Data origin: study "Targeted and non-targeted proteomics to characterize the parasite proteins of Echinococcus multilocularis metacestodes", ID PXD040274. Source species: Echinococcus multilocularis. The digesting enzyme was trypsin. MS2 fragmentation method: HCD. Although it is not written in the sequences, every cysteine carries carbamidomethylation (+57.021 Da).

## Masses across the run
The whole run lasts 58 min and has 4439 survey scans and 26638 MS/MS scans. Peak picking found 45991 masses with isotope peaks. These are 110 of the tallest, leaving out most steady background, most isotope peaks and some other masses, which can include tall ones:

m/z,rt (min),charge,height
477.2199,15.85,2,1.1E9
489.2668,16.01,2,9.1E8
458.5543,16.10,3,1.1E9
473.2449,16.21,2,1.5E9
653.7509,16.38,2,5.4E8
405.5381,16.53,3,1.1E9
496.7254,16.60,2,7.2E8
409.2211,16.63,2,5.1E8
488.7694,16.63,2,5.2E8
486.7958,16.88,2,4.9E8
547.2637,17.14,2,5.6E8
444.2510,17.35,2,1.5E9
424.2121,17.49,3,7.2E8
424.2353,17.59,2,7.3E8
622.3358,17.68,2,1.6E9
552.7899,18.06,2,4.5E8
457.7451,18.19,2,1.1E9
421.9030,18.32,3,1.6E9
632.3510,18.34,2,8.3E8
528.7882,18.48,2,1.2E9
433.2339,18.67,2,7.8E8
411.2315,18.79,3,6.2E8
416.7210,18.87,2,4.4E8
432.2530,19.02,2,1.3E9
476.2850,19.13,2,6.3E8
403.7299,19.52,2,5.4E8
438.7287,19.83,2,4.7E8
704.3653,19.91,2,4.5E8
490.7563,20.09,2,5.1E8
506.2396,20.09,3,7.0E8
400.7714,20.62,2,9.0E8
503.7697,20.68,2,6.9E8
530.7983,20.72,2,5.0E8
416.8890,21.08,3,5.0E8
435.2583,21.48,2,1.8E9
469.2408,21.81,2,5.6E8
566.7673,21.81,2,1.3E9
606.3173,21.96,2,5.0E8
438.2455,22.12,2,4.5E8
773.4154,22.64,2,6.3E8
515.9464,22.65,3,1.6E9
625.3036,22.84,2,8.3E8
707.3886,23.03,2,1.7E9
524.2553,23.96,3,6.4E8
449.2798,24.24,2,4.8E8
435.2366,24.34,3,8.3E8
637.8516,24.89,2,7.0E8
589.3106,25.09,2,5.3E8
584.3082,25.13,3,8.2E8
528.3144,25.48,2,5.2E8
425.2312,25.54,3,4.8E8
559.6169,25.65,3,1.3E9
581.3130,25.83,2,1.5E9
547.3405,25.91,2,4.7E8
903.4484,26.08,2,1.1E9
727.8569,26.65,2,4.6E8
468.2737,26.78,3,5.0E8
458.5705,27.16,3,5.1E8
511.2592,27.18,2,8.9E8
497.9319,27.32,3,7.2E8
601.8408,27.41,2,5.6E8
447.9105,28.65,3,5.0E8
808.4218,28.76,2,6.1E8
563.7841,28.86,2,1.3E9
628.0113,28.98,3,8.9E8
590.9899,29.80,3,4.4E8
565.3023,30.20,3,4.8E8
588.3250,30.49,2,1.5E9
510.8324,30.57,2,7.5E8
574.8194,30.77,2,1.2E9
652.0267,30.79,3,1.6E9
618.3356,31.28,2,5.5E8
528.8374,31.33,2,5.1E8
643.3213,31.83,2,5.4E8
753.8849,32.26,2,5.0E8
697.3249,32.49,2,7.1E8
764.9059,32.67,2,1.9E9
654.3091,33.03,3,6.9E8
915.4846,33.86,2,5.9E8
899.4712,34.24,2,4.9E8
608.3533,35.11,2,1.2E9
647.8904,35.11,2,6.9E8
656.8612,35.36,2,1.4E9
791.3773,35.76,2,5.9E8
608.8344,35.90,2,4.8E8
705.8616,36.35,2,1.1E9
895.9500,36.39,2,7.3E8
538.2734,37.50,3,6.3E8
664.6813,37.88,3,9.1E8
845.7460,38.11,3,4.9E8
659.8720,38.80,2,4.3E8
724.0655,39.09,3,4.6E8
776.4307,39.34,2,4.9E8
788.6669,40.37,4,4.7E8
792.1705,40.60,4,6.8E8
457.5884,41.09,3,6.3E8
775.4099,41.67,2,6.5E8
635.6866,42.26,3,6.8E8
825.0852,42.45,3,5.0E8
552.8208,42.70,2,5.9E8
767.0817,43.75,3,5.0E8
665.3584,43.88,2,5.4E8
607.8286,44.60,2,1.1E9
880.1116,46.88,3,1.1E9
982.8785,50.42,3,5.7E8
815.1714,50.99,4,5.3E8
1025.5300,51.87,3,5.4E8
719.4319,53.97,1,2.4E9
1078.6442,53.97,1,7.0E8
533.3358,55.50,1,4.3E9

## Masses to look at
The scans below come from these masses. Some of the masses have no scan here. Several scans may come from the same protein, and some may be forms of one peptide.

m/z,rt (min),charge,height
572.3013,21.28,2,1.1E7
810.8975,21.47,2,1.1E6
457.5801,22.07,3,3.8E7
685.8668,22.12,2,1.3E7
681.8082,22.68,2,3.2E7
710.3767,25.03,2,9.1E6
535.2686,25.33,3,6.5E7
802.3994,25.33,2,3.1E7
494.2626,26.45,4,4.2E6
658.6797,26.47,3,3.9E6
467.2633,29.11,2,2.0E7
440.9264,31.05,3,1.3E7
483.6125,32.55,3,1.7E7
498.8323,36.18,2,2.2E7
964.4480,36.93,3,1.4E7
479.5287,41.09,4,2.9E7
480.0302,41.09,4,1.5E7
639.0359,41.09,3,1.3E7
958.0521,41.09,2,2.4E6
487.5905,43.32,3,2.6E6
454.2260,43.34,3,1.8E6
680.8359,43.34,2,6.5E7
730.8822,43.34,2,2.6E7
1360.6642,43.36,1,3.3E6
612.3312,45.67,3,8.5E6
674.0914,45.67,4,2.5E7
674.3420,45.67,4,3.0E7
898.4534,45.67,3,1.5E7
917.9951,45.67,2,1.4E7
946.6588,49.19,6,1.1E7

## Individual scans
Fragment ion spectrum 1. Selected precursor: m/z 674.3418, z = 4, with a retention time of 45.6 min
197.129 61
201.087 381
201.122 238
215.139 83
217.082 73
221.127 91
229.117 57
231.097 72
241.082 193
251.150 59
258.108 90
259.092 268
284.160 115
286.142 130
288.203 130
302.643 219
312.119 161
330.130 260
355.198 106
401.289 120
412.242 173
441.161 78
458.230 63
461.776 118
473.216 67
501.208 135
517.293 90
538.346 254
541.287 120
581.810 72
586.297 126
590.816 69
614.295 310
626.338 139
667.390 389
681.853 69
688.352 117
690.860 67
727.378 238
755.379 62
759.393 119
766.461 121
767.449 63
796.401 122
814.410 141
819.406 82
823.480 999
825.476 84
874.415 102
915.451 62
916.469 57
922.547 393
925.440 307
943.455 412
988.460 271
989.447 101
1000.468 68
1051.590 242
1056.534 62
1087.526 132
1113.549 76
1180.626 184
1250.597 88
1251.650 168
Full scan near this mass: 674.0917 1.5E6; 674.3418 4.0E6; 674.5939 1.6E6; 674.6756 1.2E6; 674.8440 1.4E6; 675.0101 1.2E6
Candidates:
  TFDHLLSEIGAEEAEEVGVEHLLR via the M+1 peak (prob. 99%)
What each peak is:
internal-AE 201.087
internal-LS 201.122
internal-SE 217.082
a2+ 221.127
internal-EV 229.117
internal-EE-CO 231.097
internal-EE-H2O 241.082
internal-HL 251.150
internal-GAE 258.108
internal-EE 259.092
internal-EVG 286.142
y2+ 288.203
internal-AEE-H2O 312.119
internal-AEE 330.130
y3+ 401.289
y7++ 412.242
y8++ 461.776
a4+ 473.216
b4+ 501.208
y9-H2O++ 517.293
y4+ 538.346
y10-H2O++ 581.810
a5+ 586.297
y10++ 590.816
b5+ 614.295
y11++ 626.338
y5+ 667.390
y12-H2O++ 681.853
y12++ 690.860
b6+ 727.378
y13++ 755.379
y6+ 766.461
b7-H2O+ 796.401
b7+ 814.410
y15++ 819.406
y7+ 823.480
a8+ 915.451
y8+ 922.547
b8-H2O+ 925.440
b8+ 943.455
y9+ 1051.590
b9+ 1056.534
b10+ 1113.549
y10+ 1180.626

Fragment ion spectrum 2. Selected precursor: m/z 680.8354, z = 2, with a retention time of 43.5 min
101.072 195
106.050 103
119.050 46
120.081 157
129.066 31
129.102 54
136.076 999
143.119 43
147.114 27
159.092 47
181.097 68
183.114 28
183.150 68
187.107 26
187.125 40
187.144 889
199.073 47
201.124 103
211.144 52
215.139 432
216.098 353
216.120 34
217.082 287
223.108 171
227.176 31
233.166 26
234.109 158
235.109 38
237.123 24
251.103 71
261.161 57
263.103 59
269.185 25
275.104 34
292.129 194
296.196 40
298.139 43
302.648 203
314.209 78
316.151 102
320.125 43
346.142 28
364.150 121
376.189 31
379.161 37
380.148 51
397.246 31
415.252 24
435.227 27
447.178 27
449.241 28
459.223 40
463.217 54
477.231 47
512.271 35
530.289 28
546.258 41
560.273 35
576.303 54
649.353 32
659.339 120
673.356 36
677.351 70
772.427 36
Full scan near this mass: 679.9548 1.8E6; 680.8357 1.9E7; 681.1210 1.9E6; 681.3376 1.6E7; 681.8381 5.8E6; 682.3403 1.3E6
Candidates:
  TIVTDFLSSYQS (prob. 99%)
What each peak is:
Q immonium 101.072
y1+ 106.050
F immonium 120.081
Y immonium 136.076
internal-VT-H2O 183.114
a2+ 187.144
internal-VT 201.124
b2+ 215.139
y2-H2O+ 216.098
y2-NH3+ 217.082
internal-SY-CO 223.108
internal-FL-CO 233.166
y2+ 234.109
internal-DF-CO 235.109
internal-SY 251.103
internal-FL 261.161
internal-DF 263.103
internal-YQ 292.129
b3-H2O+ 296.196
internal-VTD-H2O 298.139
b3+ 314.209
internal-VTD 316.151
internal-TDF-H2O 346.142
internal-TDF 364.150
internal-DFL 376.189
y3-H2O+ 379.161
y3-NH3+ 380.148
b4-H2O+ 397.246
b4+ 415.252
internal-FLSS 435.227
internal-VTDF 463.217
b5-H2O+ 512.271
b5+ 530.289
a6+ 649.353
b6-H2O+ 659.339
b6+ 677.351
b7-H2O+ 772.427

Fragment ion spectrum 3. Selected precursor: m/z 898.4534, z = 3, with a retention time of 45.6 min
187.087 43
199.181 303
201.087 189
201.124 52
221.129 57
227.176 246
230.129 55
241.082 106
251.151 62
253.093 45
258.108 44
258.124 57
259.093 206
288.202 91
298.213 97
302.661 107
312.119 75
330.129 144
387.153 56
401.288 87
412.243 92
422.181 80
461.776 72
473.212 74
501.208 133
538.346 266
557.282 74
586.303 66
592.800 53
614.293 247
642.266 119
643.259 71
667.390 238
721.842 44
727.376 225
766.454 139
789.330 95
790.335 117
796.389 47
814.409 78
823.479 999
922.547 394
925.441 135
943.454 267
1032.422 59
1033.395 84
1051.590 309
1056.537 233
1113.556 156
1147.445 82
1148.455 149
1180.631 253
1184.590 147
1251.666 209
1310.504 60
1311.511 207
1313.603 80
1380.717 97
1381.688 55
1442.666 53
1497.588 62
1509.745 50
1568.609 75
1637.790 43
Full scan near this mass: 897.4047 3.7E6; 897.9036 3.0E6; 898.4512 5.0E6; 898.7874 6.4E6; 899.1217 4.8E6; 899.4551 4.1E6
Candidates:
  TFDHLLSEIGAEEAEEVGVEHLLR (prob. 99%)
What each peak is:
internal-AE 201.087
internal-LS 201.124
a2+ 221.129
internal-EE-H2O 241.082
internal-HL 251.151
internal-DH 253.093
internal-GAE 258.108
internal-EE 259.093
y2+ 288.202
internal-AEE-H2O 312.119
internal-AEE 330.129
internal-GAEE 387.153
y3+ 401.288
y7++ 412.243
y8++ 461.776
a4+ 473.212
b4+ 501.208
y4+ 538.346
b10++ 557.282
b11++ 592.800
b5+ 614.293
y5+ 667.390
b13++ 721.842
b6+ 727.376
y6+ 766.454
b7-H2O+ 796.389
b7+ 814.409
y7+ 823.479
y8+ 922.547
b8-H2O+ 925.441
b8+ 943.454
y9+ 1051.590
b9+ 1056.537
b10+ 1113.556
y10+ 1180.631
b11+ 1184.590
y11+ 1251.666
y12+ 1380.717
b13+ 1442.666
y13+ 1509.745
Likely also present: LIAWYDNEFGYSCR, charge 2, m/z 897.40; its peaks: b2+ 227.176, b3+ 298.213, y3+ 422.181, y5+ 642.266, y6+ 789.330, y8+ 1032.422, y9+ 1147.445, y10+ 1310.504

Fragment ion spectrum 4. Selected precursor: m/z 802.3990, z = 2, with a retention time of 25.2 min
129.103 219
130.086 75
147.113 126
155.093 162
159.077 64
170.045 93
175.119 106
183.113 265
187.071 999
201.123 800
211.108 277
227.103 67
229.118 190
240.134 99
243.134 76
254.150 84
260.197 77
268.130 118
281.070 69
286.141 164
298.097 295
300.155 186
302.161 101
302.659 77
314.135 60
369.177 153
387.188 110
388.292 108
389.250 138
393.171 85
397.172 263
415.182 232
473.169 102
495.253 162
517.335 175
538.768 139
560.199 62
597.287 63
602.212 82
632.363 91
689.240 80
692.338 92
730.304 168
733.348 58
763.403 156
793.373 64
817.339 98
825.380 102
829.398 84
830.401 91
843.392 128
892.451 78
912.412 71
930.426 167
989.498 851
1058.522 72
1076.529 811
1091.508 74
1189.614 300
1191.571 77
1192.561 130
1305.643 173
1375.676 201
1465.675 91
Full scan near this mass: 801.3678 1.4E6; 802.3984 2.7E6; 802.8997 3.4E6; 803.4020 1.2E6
Candidates:
  EVGEISPEMDEKLK (prob. 99%)
What each peak is:
y1-H2O+ 129.103
y1-NH3+ 130.086
y1+ 147.113
internal-GE-CO 159.077
internal-GE 187.071
a2+ 201.123
b2-H2O+ 211.108
internal-PE 227.103
b2+ 229.118
internal-EI 243.134
y2+ 260.197
b3-H2O+ 268.130
b3+ 286.141
internal-GEI 300.155
internal-SPE 314.135
a4+ 387.188
y3+ 388.292
b4-H2O+ 397.172
b4+ 415.182
internal-PEMD 473.169
y8++ 495.253
y4+ 517.335
y9++ 538.768
b6-H2O+ 597.287
internal-PEMDE 602.212
y5+ 632.363
internal-PEMDEK 730.304
y6+ 763.403
y7+ 892.451
y8+ 989.498
y9-H2O+ 1058.522
y9+ 1076.529
y10+ 1189.614
y12+ 1375.676

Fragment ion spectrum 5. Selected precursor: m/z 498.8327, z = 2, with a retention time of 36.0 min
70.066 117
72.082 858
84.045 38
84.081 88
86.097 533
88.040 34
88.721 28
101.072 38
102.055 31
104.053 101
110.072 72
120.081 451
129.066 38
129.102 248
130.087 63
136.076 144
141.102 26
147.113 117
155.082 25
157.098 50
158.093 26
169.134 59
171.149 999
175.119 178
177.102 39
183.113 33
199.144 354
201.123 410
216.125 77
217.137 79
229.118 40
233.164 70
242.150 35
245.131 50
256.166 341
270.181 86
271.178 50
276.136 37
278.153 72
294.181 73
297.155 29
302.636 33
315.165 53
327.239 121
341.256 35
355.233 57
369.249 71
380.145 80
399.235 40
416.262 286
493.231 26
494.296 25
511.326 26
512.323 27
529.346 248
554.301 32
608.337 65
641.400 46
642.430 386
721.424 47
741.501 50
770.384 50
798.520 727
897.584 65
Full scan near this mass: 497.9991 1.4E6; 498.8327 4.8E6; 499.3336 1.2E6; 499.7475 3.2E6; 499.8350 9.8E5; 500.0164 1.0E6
Candidates:
  VVGVLLGALR (prob. 99%)
What each peak is:
V immonium 72.082
L/I immonium 86.097
internal-GA-CO 101.072
internal-GA 129.066
internal-VG-CO 129.102
internal-VG 157.098
y1-NH3+ 158.093
a2+ 171.149
y1+ 175.119
b2+ 199.144
internal-LGA 242.150
b3+ 256.166
internal-GVL 270.181
y2-NH3+ 271.178
a4+ 327.239
b4+ 355.233
internal-VGVL 369.249
y4-NH3+ 399.235
y4+ 416.262
y5-NH3+ 512.323
y5+ 529.346
y6+ 642.430
y7+ 741.501
y8+ 798.520
y9+ 897.584

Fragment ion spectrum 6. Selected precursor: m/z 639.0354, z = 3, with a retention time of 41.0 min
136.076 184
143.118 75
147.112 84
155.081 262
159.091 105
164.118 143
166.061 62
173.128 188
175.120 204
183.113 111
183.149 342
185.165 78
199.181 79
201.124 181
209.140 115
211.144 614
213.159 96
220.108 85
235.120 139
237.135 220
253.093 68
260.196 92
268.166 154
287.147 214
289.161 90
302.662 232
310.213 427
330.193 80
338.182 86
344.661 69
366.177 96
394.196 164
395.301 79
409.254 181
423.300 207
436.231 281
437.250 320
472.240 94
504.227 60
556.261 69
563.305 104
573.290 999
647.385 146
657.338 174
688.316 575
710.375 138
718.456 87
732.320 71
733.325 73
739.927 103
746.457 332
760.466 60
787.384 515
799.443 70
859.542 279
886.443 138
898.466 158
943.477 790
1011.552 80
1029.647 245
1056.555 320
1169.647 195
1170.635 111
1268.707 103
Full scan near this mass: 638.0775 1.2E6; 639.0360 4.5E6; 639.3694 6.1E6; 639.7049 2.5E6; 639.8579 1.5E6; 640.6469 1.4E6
Candidates:
  VTVHPLVLLGVVDHFNR (prob. 99%)
What each peak is:
a2+ 173.128
y1+ 175.120
b2-H2O+ 183.113
internal-PL-CO 183.149
internal-LV-CO 185.165
b2+ 201.124
internal-VH-CO 209.140
internal-PL 211.144
internal-LV 213.159
internal-HP 235.120
internal-VH 237.135
internal-DH 253.093
y4++ 287.147
y2+ 289.161
internal-PLV 310.213
internal-TVH 338.182
y5++ 344.661
y6++ 394.196
a4+ 409.254
internal-PLVL 423.300
y3+ 436.231
b4+ 437.250
y8++ 472.240
y4-NH3+ 556.261
y4+ 573.290
b6+ 647.385
y5+ 688.316
a7+ 718.456
y13++ 739.927
b7+ 746.457
y6+ 787.384
y14-H2O++ 799.443
b8+ 859.542
y7+ 886.443
y8+ 943.477
b10+ 1029.647
y9+ 1056.555
y10+ 1169.647
y11+ 1268.707

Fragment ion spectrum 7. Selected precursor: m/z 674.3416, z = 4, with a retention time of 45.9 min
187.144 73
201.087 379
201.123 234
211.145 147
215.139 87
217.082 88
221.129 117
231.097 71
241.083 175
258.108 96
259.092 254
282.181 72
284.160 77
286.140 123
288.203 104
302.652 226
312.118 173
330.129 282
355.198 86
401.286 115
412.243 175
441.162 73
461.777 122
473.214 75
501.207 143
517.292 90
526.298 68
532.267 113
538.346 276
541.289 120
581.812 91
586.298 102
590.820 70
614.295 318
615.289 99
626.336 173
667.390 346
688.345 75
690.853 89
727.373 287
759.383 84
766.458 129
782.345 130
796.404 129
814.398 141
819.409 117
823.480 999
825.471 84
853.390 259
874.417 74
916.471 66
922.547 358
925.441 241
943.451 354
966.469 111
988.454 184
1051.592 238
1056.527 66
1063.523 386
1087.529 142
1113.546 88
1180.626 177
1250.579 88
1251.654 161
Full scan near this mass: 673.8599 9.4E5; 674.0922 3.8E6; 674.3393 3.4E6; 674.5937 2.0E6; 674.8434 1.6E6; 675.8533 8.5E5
Candidates:
  TFDHLLSEIGAEEAEEVGVEHLLR via the M+1 peak (prob. 99%)
What each peak is:
internal-AE 201.087
internal-LS 201.123
internal-SE 217.082
a2+ 221.129
internal-EE-CO 231.097
internal-EE-H2O 241.083
internal-GAE 258.108
internal-EE 259.092
internal-EVG 286.140
y2+ 288.203
internal-AEE-H2O 312.118
internal-AEE 330.129
y3+ 401.286
y7++ 412.243
y8++ 461.777
a4+ 473.214
b4+ 501.207
y9-H2O++ 517.292
y9++ 526.298
y4+ 538.346
y10-H2O++ 581.812
a5+ 586.298
y10++ 590.820
b5+ 614.295
y11++ 626.336
y5+ 667.390
y12++ 690.853
b6+ 727.373
y6+ 766.458
b7-H2O+ 796.404
b7+ 814.398
y15++ 819.409
y7+ 823.480
y8+ 922.547
b8-H2O+ 925.441
b8+ 943.451
y9+ 1051.592
b9+ 1056.527
b10+ 1113.546
y10+ 1180.626
y11+ 1251.654

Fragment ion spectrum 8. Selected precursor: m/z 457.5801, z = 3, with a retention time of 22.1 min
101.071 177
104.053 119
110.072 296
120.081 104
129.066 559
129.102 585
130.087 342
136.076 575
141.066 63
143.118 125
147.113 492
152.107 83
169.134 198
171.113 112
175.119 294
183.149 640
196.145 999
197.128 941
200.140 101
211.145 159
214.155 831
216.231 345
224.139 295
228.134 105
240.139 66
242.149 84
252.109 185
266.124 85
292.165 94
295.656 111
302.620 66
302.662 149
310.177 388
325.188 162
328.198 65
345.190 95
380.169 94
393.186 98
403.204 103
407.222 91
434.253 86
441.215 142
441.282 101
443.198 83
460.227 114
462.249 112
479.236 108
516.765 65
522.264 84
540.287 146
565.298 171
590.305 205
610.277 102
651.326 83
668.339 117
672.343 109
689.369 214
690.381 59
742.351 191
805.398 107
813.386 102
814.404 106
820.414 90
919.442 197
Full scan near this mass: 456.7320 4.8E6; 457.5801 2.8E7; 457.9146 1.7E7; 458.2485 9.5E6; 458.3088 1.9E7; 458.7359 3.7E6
Candidates:
  QIPINHQVMYK (prob. 99%)
What each peak is:
a1+ 101.071
M immonium 104.053
H immonium 110.072
y1-H2O+ 129.102
y1-NH3+ 130.087
Y immonium 136.076
y1+ 147.113
a2+ 214.155
b2-H2O+ 224.139
b2+ 242.149
y2-H2O+ 292.165
y2+ 310.177
internal-PIN 325.188
internal-NHQ 380.169
y6++ 403.204
b7-H2O++ 407.222
y3+ 441.215
y7++ 460.227
internal-NHQV 479.236
y8++ 516.765
y4+ 540.287
y9++ 565.298
internal-PINHQ 590.305
y5-NH3+ 651.326
y5+ 668.339
internal-PINHQV 689.369
y6+ 805.398
y7+ 919.442
Likely also present: VAGYAFER, charge 2, m/z 456.73; its peaks: b2+ 171.113, y1+ 175.119, b3+ 228.134, y4+ 522.264, y6+ 742.351, y7+ 813.386

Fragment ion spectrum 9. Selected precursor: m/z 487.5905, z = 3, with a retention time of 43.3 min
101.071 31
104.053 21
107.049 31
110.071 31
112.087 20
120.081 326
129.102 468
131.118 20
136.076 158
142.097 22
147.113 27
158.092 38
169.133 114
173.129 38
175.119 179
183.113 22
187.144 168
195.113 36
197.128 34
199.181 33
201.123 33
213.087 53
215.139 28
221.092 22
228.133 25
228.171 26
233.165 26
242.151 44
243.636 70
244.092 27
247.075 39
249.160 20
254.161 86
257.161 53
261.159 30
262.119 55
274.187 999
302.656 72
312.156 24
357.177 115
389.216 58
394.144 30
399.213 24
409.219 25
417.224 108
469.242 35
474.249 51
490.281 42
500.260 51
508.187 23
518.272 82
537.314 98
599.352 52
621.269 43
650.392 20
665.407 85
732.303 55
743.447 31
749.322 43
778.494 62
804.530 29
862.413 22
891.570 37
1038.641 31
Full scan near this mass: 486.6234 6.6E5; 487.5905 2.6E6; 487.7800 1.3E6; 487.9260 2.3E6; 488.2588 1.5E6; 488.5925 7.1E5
Candidates:
  LQDMFNLLPDVR (prob. 99%)
What each peak is:
Q immonium 101.071
M immonium 104.053
R-NH3 immonium 112.087
F immonium 120.081
y1-NH3+ 158.092
y1+ 175.119
y3++ 195.113
internal-PD 213.087
internal-NL 228.133
b2+ 242.151
y4++ 243.636
internal-QD 244.092
internal-DM 247.075
y2-NH3+ 257.161
internal-FN 262.119
y2+ 274.187
internal-PDV 312.156
b3+ 357.177
y3+ 389.216
internal-DMF 394.144
y4-NH3+ 469.242
internal-DMFN 508.187
y5+ 599.352
b6-NH3+ 732.303
b6+ 749.322
b7+ 862.413

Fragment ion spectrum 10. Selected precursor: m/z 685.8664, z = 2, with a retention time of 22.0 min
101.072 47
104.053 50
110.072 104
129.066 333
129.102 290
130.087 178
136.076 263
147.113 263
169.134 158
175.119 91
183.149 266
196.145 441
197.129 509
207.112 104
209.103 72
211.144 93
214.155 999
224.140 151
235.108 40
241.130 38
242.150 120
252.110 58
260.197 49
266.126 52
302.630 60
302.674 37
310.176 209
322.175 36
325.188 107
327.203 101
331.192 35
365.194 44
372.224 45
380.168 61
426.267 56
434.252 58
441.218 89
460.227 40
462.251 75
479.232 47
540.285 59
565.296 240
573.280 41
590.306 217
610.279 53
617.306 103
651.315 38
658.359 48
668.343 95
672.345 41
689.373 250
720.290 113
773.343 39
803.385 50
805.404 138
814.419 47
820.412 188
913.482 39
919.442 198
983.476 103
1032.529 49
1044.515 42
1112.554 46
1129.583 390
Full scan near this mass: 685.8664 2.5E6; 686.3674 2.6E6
Same neutral mass as scan 8, at another charge and at about the same time. Shared peaks include that scan's y2+, y3+, y4+, y5+, y6+, y7+, y7++ and y9++.
Candidates:
  QIPINHQVMYK (prob. 99%)
What each peak is:
a1+ 101.072
M immonium 104.053
H immonium 110.072
y1-H2O+ 129.102
y1-NH3+ 130.087
Y immonium 136.076
y1+ 147.113
internal-IP-CO 183.149
internal-IP 211.144
a2+ 214.155
b2-H2O+ 224.140
b2+ 242.150
internal-NH 252.110
internal-HQ 266.126
y2+ 310.176
b3-NH3+ 322.175
internal-PIN 325.188
internal-INH 365.194
internal-NHQ 380.168
y3+ 441.218
y7++ 460.227
y4+ 540.285
y9++ 565.296
internal-PINHQ 590.306
y5-NH3+ 651.315
y5+ 668.343
internal-PINHQV 689.373
y6+ 805.404
b7-NH3+ 814.419
b8-NH3+ 913.482
y7+ 919.442
y8+ 1032.529
y9-NH3+ 1112.554
y9+ 1129.583

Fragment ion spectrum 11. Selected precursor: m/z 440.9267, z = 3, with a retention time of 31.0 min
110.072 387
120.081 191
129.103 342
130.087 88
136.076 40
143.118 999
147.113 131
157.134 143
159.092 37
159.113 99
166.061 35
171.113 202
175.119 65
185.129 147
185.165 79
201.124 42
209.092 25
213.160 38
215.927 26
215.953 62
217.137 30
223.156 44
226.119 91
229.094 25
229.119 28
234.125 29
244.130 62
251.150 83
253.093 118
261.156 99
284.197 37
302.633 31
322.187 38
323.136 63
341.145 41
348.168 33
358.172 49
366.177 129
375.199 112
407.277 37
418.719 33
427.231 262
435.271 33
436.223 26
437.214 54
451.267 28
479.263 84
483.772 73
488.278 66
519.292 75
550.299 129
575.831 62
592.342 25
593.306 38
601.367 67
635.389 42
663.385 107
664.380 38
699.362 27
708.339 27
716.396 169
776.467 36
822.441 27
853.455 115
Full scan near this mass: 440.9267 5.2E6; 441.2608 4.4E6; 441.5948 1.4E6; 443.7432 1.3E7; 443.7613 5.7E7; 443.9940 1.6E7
Candidates:
  AVLALHDLINNK (prob. 99%)
What each peak is:
H immonium 110.072
y1-H2O+ 129.103
y1-NH3+ 130.087
a2+ 143.118
y1+ 147.113
internal-LA-CO 157.134
b2+ 171.113
internal-LA 185.129
internal-VL-CO 185.165
internal-DL-CO 201.124
internal-VL 213.160
internal-LH-CO 223.156
internal-NN 229.094
internal-DL 229.119
y2-NH3+ 244.130
internal-LH 251.150
internal-HD 253.093
y2+ 261.156
b3+ 284.197
internal-ALH 322.187
y3-NH3+ 358.172
internal-LHD 366.177
y3+ 375.199
y7-NH3++ 418.719
y7++ 427.231
internal-LALH 435.271
internal-ALHD 437.214
internal-LHDL 479.263
y8++ 483.772
y4+ 488.278
y9++ 519.292
y10++ 575.831
y5+ 601.367
y6-NH3+ 699.362
y6+ 716.396
y7+ 853.455

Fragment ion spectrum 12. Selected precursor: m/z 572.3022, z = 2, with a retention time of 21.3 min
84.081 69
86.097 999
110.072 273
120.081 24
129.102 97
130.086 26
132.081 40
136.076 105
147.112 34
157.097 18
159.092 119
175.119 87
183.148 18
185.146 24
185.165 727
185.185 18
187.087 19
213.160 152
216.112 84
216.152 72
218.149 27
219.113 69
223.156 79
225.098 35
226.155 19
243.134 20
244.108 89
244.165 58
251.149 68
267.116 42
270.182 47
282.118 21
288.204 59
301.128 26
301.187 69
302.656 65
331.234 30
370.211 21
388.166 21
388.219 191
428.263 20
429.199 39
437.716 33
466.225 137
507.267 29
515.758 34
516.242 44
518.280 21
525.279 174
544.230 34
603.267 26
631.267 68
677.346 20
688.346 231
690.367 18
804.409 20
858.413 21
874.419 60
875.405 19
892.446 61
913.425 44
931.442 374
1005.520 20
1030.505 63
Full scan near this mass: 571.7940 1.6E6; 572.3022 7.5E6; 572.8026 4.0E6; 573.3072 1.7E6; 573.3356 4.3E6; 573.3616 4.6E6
Candidates:
  IVGWYHSGPK (prob. 99%)
What each peak is:
K-NH3 immonium 84.081
L/I immonium 86.097
H immonium 110.072
y1-H2O+ 129.102
y1-NH3+ 130.086
Y immonium 136.076
y1+ 147.112
internal-VG 157.097
W immonium 159.092
a2+ 185.165
b2+ 213.160
internal-GW-CO 216.112
internal-HS 225.098
y2-H2O+ 226.155
internal-GW 244.108
y2+ 244.165
b3+ 270.182
internal-HSG 282.118
internal-YH 301.128
y3+ 301.187
y4-H2O+ 370.211
y4+ 388.219
y7-NH3++ 429.199
y7++ 437.716
y8++ 466.225
y5-H2O+ 507.267
y9++ 515.758
y5+ 525.279
internal-GWYH 544.230
y6+ 688.346
y7+ 874.419
y8-H2O+ 913.425
y8+ 931.442
y9+ 1030.505

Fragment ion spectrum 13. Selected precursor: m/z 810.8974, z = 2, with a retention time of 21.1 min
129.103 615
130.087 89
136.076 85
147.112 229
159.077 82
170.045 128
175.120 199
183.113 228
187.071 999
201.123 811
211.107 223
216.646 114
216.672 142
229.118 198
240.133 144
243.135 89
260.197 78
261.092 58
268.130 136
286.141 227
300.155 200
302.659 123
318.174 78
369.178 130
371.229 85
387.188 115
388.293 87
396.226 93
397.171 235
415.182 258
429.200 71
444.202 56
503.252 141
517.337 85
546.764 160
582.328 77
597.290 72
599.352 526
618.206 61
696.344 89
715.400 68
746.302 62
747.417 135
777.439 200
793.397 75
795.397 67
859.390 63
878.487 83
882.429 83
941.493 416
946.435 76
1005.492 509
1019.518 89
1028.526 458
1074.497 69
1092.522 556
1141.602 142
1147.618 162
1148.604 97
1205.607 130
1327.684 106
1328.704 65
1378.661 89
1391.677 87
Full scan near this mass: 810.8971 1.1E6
Candidates:
  EVGEISPEM[Oxidation]DEKLK via the M+1 peak (prob. 99%)
What each peak is:
y1-H2O+ 129.103
y1-NH3+ 130.087
y1+ 147.112
a2+ 201.123
b2-H2O+ 211.107
b2+ 229.118
y2+ 260.197
b3-H2O+ 268.130
b3+ 286.141
internal-GEI 300.155
internal-EKL 371.229
a4+ 387.188
y3+ 388.293
b4-H2O+ 397.171
b4+ 415.182
y8++ 503.252
y4+ 517.337
y9++ 546.764
b6-H2O+ 597.290
internal-PEM[Oxidation]DE 618.206
y12++ 696.344
y6-CH4SO+ 715.400
internal-PEM[Oxidation]DEK 746.302
y8-CH4SO+ 941.493
y8+ 1005.492
y9-CH4SO+ 1028.526
y9+ 1092.522
y10-CH4SO+ 1141.602
y10+ 1205.607
y12+ 1391.677

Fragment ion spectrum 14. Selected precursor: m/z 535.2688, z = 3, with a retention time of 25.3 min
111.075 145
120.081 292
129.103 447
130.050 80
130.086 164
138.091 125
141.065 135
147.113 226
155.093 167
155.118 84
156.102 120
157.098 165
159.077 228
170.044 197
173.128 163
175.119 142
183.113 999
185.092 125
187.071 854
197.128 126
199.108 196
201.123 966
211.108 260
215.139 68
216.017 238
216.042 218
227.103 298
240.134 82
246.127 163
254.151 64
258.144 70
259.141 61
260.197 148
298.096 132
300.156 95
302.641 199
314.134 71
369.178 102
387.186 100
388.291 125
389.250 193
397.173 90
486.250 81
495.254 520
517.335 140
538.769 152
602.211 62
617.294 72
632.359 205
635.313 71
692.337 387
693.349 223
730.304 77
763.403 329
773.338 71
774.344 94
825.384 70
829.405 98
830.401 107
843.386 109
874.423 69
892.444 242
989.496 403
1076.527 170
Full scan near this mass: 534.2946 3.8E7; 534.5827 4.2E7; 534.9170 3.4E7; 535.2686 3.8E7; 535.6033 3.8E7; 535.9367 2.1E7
The same neutral mass as scan 4, at another charge and at about the same time. Recurring here: scan 4's y4+, y5+, y6+, y7+, y8+, y8++, y9+ and y9++.
Candidates:
  EVGEISPEMDEKLK (prob. 99%)
What each peak is:
y1-H2O+ 129.103
y1-NH3+ 130.086
y1+ 147.113
a2+ 201.123
b2-H2O+ 211.108
a3+ 258.144
y2+ 260.197
internal-GEI 300.156
internal-SPE 314.134
internal-GEIS 387.186
y3+ 388.291
b4-H2O+ 397.173
y8-H2O++ 486.250
y8++ 495.254
y4+ 517.335
y9++ 538.769
internal-PEMDE 602.211
y5+ 632.359
internal-PEMDEK 730.304
y6+ 763.403
y7+ 892.444
y8+ 989.496
y9+ 1076.527

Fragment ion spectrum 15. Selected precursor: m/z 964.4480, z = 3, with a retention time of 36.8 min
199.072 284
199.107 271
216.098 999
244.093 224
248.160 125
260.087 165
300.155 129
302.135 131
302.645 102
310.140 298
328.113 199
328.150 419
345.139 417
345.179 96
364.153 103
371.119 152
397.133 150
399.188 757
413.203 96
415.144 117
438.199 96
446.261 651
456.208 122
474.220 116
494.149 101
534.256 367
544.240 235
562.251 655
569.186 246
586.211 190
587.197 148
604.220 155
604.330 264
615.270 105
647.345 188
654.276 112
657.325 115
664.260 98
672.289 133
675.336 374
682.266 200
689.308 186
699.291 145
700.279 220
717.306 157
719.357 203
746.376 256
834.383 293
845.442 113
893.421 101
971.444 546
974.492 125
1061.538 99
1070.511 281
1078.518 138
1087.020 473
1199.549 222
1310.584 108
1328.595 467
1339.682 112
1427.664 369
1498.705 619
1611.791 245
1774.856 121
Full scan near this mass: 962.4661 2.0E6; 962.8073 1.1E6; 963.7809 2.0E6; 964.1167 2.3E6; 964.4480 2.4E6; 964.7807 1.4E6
Candidates:
  TNESDGIPTEAYIAVEEVHDDGTPTTK via the M+2 peak (prob. 99%)
What each peak is:
b2-NH3+ 199.072
internal-PT 199.107
b2+ 216.098
internal-NE 244.093
y2+ 248.160
internal-SDG 260.087
internal-AVE 300.155
internal-TEA 302.135
internal-PTE-H2O 310.140
b3-NH3+ 328.113
internal-PTE 328.150
b3+ 345.139
internal-EAY 364.153
internal-PTEA 399.188
b4-NH3+ 415.144
y4+ 446.261
internal-PTEAY 562.251
b6-H2O+ 586.211
b6-NH3+ 587.197
b6+ 604.220
y6+ 604.330
internal-PTEAYI 675.336
a7+ 689.308
b7-H2O+ 699.291
b7-NH3+ 700.279
b7+ 717.306
y7+ 719.357
y8+ 834.383
y9+ 971.444
y10+ 1070.511
y20++ 1087.020
y11+ 1199.549
y12-H2O+ 1310.584
y12+ 1328.595
y13+ 1427.664
y14+ 1498.705
y15+ 1611.791
y16+ 1774.856

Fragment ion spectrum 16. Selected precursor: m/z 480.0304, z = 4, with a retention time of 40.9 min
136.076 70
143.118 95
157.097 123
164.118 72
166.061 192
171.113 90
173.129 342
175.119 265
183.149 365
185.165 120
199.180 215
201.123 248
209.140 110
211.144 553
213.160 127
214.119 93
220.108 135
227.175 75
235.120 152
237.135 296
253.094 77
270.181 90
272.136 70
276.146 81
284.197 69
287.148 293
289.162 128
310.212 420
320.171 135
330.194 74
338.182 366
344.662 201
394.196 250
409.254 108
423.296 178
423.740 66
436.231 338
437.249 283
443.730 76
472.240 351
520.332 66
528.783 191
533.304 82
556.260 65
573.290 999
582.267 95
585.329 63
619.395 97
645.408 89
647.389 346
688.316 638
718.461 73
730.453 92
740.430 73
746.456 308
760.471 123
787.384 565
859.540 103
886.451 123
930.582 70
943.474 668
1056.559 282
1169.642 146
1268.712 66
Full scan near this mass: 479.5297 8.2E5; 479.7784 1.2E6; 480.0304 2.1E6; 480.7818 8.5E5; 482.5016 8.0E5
Candidates:
  VTVHPLVLLGVVDHFNR via the M+2 peak (prob. 98%)
What each peak is:
internal-LG-CO 143.118
internal-GV 157.097
internal-LG 171.113
a2+ 173.129
y1+ 175.119
internal-PL-CO 183.149
internal-LV-CO 185.165
internal-LL-CO 199.180
b2+ 201.123
internal-VH-CO 209.140
internal-PL 211.144
internal-LV 213.160
internal-LL 227.175
internal-HP 235.120
internal-VH 237.135
internal-DH 253.094
internal-LGV 270.181
y2-NH3+ 272.136
internal-LLG 284.197
y4++ 287.148
y2+ 289.162
internal-PLV 310.212
internal-TVH-H2O 320.171
internal-TVH 338.182
y5++ 344.662
y6++ 394.196
a4+ 409.254
internal-PLVL 423.296
y3+ 436.231
b4+ 437.249
y7++ 443.730
y8++ 472.240
y9++ 528.783
y4-NH3+ 556.260
y4+ 573.290
y10++ 585.329
a6+ 619.395
b6+ 647.389
y5+ 688.316
a7+ 718.461
b7+ 746.456
y6+ 787.384
b8+ 859.540
y7+ 886.451
y8+ 943.474
y9+ 1056.559
y10+ 1169.642
y11+ 1268.712

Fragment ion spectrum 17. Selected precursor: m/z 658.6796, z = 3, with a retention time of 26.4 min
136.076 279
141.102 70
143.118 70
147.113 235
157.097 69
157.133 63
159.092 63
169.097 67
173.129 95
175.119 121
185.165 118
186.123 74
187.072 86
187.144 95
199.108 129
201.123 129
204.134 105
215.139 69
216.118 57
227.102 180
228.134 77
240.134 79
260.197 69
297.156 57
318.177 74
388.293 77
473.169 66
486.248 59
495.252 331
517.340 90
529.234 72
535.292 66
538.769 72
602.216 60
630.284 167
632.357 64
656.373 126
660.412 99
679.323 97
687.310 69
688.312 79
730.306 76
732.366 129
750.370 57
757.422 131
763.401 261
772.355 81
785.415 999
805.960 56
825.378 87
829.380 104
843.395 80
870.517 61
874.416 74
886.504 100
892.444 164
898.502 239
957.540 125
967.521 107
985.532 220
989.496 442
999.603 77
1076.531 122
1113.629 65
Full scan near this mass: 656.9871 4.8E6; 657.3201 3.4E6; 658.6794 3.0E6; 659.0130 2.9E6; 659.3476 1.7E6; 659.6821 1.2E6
Compared with scan 14, this peptide measures about 370.23 Da heavier. Recurring here: that scan's y4+, y5+, y6+, y7+, y8+, y8++, y9+ and y9++.
Candidates:
  TIREVGEISPEMDEKLK (prob. 99%)
What each peak is:
y1+ 147.113
internal-VG 157.097
internal-IS-CO 173.129
b3++ 186.123
internal-GE 187.072
a2+ 187.144
internal-PE-CO 199.108
internal-IS 201.123
b2+ 215.139
internal-PE 227.102
y2+ 260.197
y3+ 388.293
internal-PEMD 473.169
y8-H2O++ 486.248
y8++ 495.252
y4+ 517.340
y9++ 538.769
internal-PEMDE 602.216
y5+ 632.357
b6+ 656.373
internal-PEMDEK 730.306
a7+ 757.422
y6+ 763.401
b7+ 785.415
y7+ 892.444
b8+ 898.502
a9+ 957.540
b9-H2O+ 967.521
b9+ 985.532
y8+ 989.496
y9+ 1076.531

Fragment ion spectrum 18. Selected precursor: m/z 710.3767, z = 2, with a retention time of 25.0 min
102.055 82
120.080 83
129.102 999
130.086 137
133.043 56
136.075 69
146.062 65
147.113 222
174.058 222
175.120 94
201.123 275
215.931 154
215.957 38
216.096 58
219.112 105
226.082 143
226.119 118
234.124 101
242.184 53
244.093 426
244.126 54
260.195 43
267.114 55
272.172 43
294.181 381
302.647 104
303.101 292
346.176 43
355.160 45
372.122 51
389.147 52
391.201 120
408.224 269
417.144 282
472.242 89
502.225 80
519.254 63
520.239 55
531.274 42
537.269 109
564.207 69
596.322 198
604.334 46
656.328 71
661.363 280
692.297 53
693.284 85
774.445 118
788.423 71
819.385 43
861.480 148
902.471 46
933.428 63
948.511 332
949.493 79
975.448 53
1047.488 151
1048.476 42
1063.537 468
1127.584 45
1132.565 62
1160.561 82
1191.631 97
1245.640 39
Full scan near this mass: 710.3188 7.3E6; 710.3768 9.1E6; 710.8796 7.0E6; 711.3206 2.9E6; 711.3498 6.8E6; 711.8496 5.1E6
Candidates:
  DIKDSSLGSLTQR (prob. 99%)
What each peak is:
y1+ 175.120
a2+ 201.123
b4+ 472.242
y11++ 596.322
y5+ 604.334
y6+ 661.363
y7+ 774.445
y8+ 861.480
y9+ 948.511
y10+ 1063.537
y11+ 1191.631
b12+ 1245.640

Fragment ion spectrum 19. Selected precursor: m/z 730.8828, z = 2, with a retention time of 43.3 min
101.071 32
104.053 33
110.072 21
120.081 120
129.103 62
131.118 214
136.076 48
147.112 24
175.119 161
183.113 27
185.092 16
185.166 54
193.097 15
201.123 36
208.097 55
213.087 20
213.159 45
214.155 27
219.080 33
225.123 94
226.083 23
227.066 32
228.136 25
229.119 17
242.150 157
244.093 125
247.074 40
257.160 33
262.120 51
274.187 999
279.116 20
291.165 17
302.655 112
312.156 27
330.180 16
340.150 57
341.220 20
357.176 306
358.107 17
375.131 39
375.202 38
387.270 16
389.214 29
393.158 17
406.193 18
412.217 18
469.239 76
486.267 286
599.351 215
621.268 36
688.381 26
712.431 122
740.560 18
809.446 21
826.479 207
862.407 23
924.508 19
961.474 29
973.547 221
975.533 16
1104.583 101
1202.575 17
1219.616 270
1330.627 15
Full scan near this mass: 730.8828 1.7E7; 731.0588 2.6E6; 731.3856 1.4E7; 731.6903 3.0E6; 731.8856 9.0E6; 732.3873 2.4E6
Same neutral mass as scan 9, at another charge and at about the same time. The peaks in common include that scan's b2+, b3+, b7+, y1+, y2+, y3+ and y5+.
Candidates:
  LQDMFNLLPDVR (prob. 99%)
What each peak is:
Q immonium 101.071
M immonium 104.053
F immonium 120.081
y1+ 175.119
internal-PD-CO 185.092
internal-PD 213.087
a2+ 214.155
internal-DM-CO 219.080
b2-NH3+ 225.123
internal-NL 228.136
b2+ 242.150
internal-QD 244.093
internal-DM 247.074
y2-NH3+ 257.160
internal-FN 262.120
y2+ 274.187
internal-MF 279.116
internal-PDV 312.156
b3-NH3+ 340.150
internal-NLL 341.220
b3+ 357.176
internal-QDM 375.131
internal-FNL 375.202
y3+ 389.214
internal-MFN 393.158
y4-NH3+ 469.239
y4+ 486.267
y5+ 599.351
y6+ 712.431
y7-NH3+ 809.446
y7+ 826.479
b7+ 862.407
y8+ 973.547
y9+ 1104.583
y10+ 1219.616

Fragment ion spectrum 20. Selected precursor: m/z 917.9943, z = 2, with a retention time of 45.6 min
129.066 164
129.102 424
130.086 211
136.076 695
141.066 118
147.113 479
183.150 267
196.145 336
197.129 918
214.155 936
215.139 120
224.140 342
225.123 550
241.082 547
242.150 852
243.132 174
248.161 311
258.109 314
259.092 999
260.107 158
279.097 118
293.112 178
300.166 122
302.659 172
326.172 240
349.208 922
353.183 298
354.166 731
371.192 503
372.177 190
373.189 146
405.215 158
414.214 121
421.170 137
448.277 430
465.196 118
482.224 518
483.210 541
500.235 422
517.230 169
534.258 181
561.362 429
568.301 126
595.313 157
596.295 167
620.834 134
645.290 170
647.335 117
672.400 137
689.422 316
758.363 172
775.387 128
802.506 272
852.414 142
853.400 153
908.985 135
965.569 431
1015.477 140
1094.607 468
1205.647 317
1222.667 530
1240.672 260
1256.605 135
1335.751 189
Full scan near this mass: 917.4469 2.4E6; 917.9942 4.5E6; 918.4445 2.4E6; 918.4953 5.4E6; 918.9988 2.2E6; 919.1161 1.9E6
Candidates:
  QLEEIQEYLQLVTTK (prob. 99%)
What each peak is:
y1-H2O+ 129.102
y1-NH3+ 130.086
Y immonium 136.076
y1+ 147.113
a2+ 214.155
internal-LE-CO 215.139
b2-H2O+ 224.140
b2-NH3+ 225.123
internal-EE-H2O 241.082
b2+ 242.150
internal-LE 243.132
y2+ 248.161
internal-QE 258.109
internal-EE 259.092
internal-EY 293.112
y3+ 349.208
b3-H2O+ 353.183
b3-NH3+ 354.166
b3+ 371.192
internal-LEE 372.177
internal-YLQ 405.215
internal-QEY 421.170
y4+ 448.277
b4-H2O+ 482.224
b4-NH3+ 483.210
b4+ 500.235
internal-IQEY 534.258
y5+ 561.362
b5-H2O+ 595.313
b5-NH3+ 596.295
y6+ 689.422
y7+ 802.506
b7-H2O+ 852.414
b7-NH3+ 853.400
precursor-H2O++ 908.985
y8+ 965.569
b8-H2O+ 1015.477
y9+ 1094.607
y10-NH3+ 1205.647
y10+ 1222.667
b10-H2O+ 1256.605
y11+ 1335.751

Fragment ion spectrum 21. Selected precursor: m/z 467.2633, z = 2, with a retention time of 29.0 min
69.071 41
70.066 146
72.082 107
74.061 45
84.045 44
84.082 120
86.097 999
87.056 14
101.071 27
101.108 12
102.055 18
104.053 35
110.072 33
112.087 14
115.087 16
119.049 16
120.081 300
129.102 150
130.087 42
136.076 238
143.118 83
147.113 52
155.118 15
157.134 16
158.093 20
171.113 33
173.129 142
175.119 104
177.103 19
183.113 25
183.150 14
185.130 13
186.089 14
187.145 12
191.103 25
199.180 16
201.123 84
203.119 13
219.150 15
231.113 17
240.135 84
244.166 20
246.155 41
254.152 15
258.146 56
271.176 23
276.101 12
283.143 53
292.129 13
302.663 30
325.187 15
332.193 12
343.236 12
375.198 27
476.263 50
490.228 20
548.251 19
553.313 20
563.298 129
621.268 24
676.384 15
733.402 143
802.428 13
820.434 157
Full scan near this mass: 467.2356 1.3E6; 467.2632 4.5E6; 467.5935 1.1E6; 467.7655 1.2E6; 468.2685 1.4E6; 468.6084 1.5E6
Candidates:
  ISGLSGMLR (prob. 99%)
What each peak is:
L/I immonium 86.097
M immonium 104.053
R-NH3 immonium 112.087
internal-GL-CO 143.118
y1-NH3+ 158.093
internal-GL 171.113
a2+ 173.129
y1+ 175.119
b2-H2O+ 183.113
b2+ 201.123
b3-H2O+ 240.135
b3+ 258.146
y2-NH3+ 271.176
internal-SGM 276.101
y4+ 476.263
y5+ 563.298
y6+ 676.384
y7+ 733.402
y8-H2O+ 802.428
y8+ 820.434

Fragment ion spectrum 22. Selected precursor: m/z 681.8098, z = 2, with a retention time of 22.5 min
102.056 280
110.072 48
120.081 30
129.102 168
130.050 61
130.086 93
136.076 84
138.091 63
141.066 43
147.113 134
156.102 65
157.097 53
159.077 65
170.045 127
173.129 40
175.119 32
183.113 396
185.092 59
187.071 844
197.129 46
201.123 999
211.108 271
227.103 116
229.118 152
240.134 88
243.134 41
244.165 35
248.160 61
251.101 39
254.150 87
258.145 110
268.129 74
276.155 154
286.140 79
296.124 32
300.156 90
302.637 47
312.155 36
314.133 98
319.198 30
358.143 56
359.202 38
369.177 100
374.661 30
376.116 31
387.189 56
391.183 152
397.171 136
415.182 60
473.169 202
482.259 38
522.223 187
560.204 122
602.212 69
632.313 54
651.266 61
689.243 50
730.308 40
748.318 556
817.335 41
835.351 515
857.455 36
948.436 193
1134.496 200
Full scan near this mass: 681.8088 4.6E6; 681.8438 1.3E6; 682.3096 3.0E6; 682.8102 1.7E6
Against scan 4, the neutral mass is about 241.18 Da lighter. Shared peaks include scan 4's b2+, b3+, b4+ and y1+. Shifted by that mass: that scan's y4+ to 276.155 (y2+ here), y5+ to 391.183 (y3+ here), y6+ to 522.223 (y4+ here), y7+ to 651.266 (y5+ here), y8+ to 748.318 (y6+ here).
Candidates:
  EVGEISPEMDEK (prob. 99%)
What each peak is:
a1+ 102.056
y1-H2O+ 129.102
y1-NH3+ 130.086
y1+ 147.113
internal-VG 157.097
internal-GE-CO 159.077
internal-SP 185.092
internal-GE 187.071
a2+ 201.123
b2-H2O+ 211.108
internal-PE 227.103
b2+ 229.118
internal-EI 243.134
a3+ 258.145
b3-H2O+ 268.129
y2+ 276.155
b3+ 286.140
internal-SPE-H2O 296.124
internal-GEI 300.156
internal-SPE 314.133
internal-PEM 358.143
y6++ 374.661
internal-EMD 376.116
a4+ 387.189
y3+ 391.183
b4-H2O+ 397.171
b4+ 415.182
internal-PEMD 473.169
y4+ 522.223
internal-PEMDE 602.212
y5+ 651.266
y6-H2O+ 730.308
y6+ 748.318
y7-H2O+ 817.335
y7+ 835.351
y8+ 948.436
y10+ 1134.496

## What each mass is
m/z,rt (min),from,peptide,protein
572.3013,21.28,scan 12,IVGWYHSGPK,26S proteasome non ATPase regulatory subunit 7 (A0A068Y4B6)
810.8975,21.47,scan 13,EVGEISPEM[Oxidation]DEKLK via the M+1 peak,ATP synthase subunit alpha (A0A068Y4E4)
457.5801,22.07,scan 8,QIPINHQVMYK,26S proteasome non ATPase regulatory subunit 7 (A0A068Y4B6)
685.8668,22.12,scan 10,QIPINHQVMYK,26S proteasome non ATPase regulatory subunit 7 (A0A068Y4B6)
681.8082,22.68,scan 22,EVGEISPEMDEK,ATP synthase subunit alpha (A0A068Y4E4)
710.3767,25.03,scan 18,DIKDSSLGSLTQR,26S proteasome non ATPase regulatory subunit 7 (A0A068Y4B6)
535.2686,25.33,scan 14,EVGEISPEMDEKLK,ATP synthase subunit alpha (A0A068Y4E4)
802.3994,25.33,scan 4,EVGEISPEMDEKLK,ATP synthase subunit alpha (A0A068Y4E4)
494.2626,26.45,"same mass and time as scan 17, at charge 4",TIREVGEISPEMDEKLK,ATP synthase subunit alpha (A0A068Y4E4)
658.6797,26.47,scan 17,TIREVGEISPEMDEKLK,ATP synthase subunit alpha (A0A068Y4E4)
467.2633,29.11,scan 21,ISGLSGMLR,26S proteasome non ATPase regulatory subunit 7 (A0A068Y4B6)
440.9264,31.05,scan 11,AVLALHDLINNK,26S proteasome non ATPase regulatory subunit 7 (A0A068Y4B6)
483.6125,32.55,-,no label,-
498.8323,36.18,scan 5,VVGVLLGALR,26S proteasome non ATPase regulatory subunit 7 (A0A068Y4B6)
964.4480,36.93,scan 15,TNESDGIPTEAYIAVEEVHDDGTPTTK via the M+2 peak,26S proteasome non ATPase regulatory subunit 7 (A0A068Y4B6)
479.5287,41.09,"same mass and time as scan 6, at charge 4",VTVHPLVLLGVVDHFNR,26S proteasome non ATPase regulatory subunit 7 (A0A068Y4B6)
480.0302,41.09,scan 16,VTVHPLVLLGVVDHFNR via the M+2 peak,26S proteasome non ATPase regulatory subunit 7 (A0A068Y4B6)
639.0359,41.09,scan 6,VTVHPLVLLGVVDHFNR,26S proteasome non ATPase regulatory subunit 7 (A0A068Y4B6)
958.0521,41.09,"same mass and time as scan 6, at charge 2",VTVHPLVLLGVVDHFNR,26S proteasome non ATPase regulatory subunit 7 (A0A068Y4B6)
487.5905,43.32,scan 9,LQDMFNLLPDVR,26S proteasome non ATPase regulatory subunit 7 (A0A068Y4B6)
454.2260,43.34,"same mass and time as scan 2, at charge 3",TIVTDFLSSYQS,ATP synthase subunit alpha (A0A068Y4E4)
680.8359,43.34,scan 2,TIVTDFLSSYQS,ATP synthase subunit alpha (A0A068Y4E4)
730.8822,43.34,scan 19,LQDMFNLLPDVR,26S proteasome non ATPase regulatory subunit 7 (A0A068Y4B6)
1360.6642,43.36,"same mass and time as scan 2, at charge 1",TIVTDFLSSYQS,ATP synthase subunit alpha (A0A068Y4E4)
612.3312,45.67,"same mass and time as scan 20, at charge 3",QLEEIQEYLQLVTTK,26S proteasome non ATPase regulatory subunit 7 (A0A068Y4B6)
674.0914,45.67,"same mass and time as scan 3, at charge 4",TFDHLLSEIGAEEAEEVGVEHLLR,26S proteasome non ATPase regulatory subunit 7 (A0A068Y4B6)
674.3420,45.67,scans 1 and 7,TFDHLLSEIGAEEAEEVGVEHLLR via the M+1 peak,26S proteasome non ATPase regulatory subunit 7 (A0A068Y4B6)
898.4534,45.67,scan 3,TFDHLLSEIGAEEAEEVGVEHLLR,26S proteasome non ATPase regulatory subunit 7 (A0A068Y4B6)
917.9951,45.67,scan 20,QLEEIQEYLQLVTTK,26S proteasome non ATPase regulatory subunit 7 (A0A068Y4B6)
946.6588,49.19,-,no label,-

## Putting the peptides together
- Scans 1, 3, 5, 6, 7, 8, 9, 10, 11, 12, 15, 16, 18, 19, 20 and 21: 11 peptides of 26S proteasome non ATPase regulatory subunit 7 (EmuJ_000687300, A0A068Y4B6). These scans cover residues 22-38, 49-58, 105-114, 142-205, 210-256 and 283-294 of its 352 residues.
- Scans 2, 4, 13, 14, 17 and 22: 4 peptides of ATP synthase subunit alpha (EmuJ_000720500, A0A068Y4E4). These scans cover residues 518-546 of its 546 residues.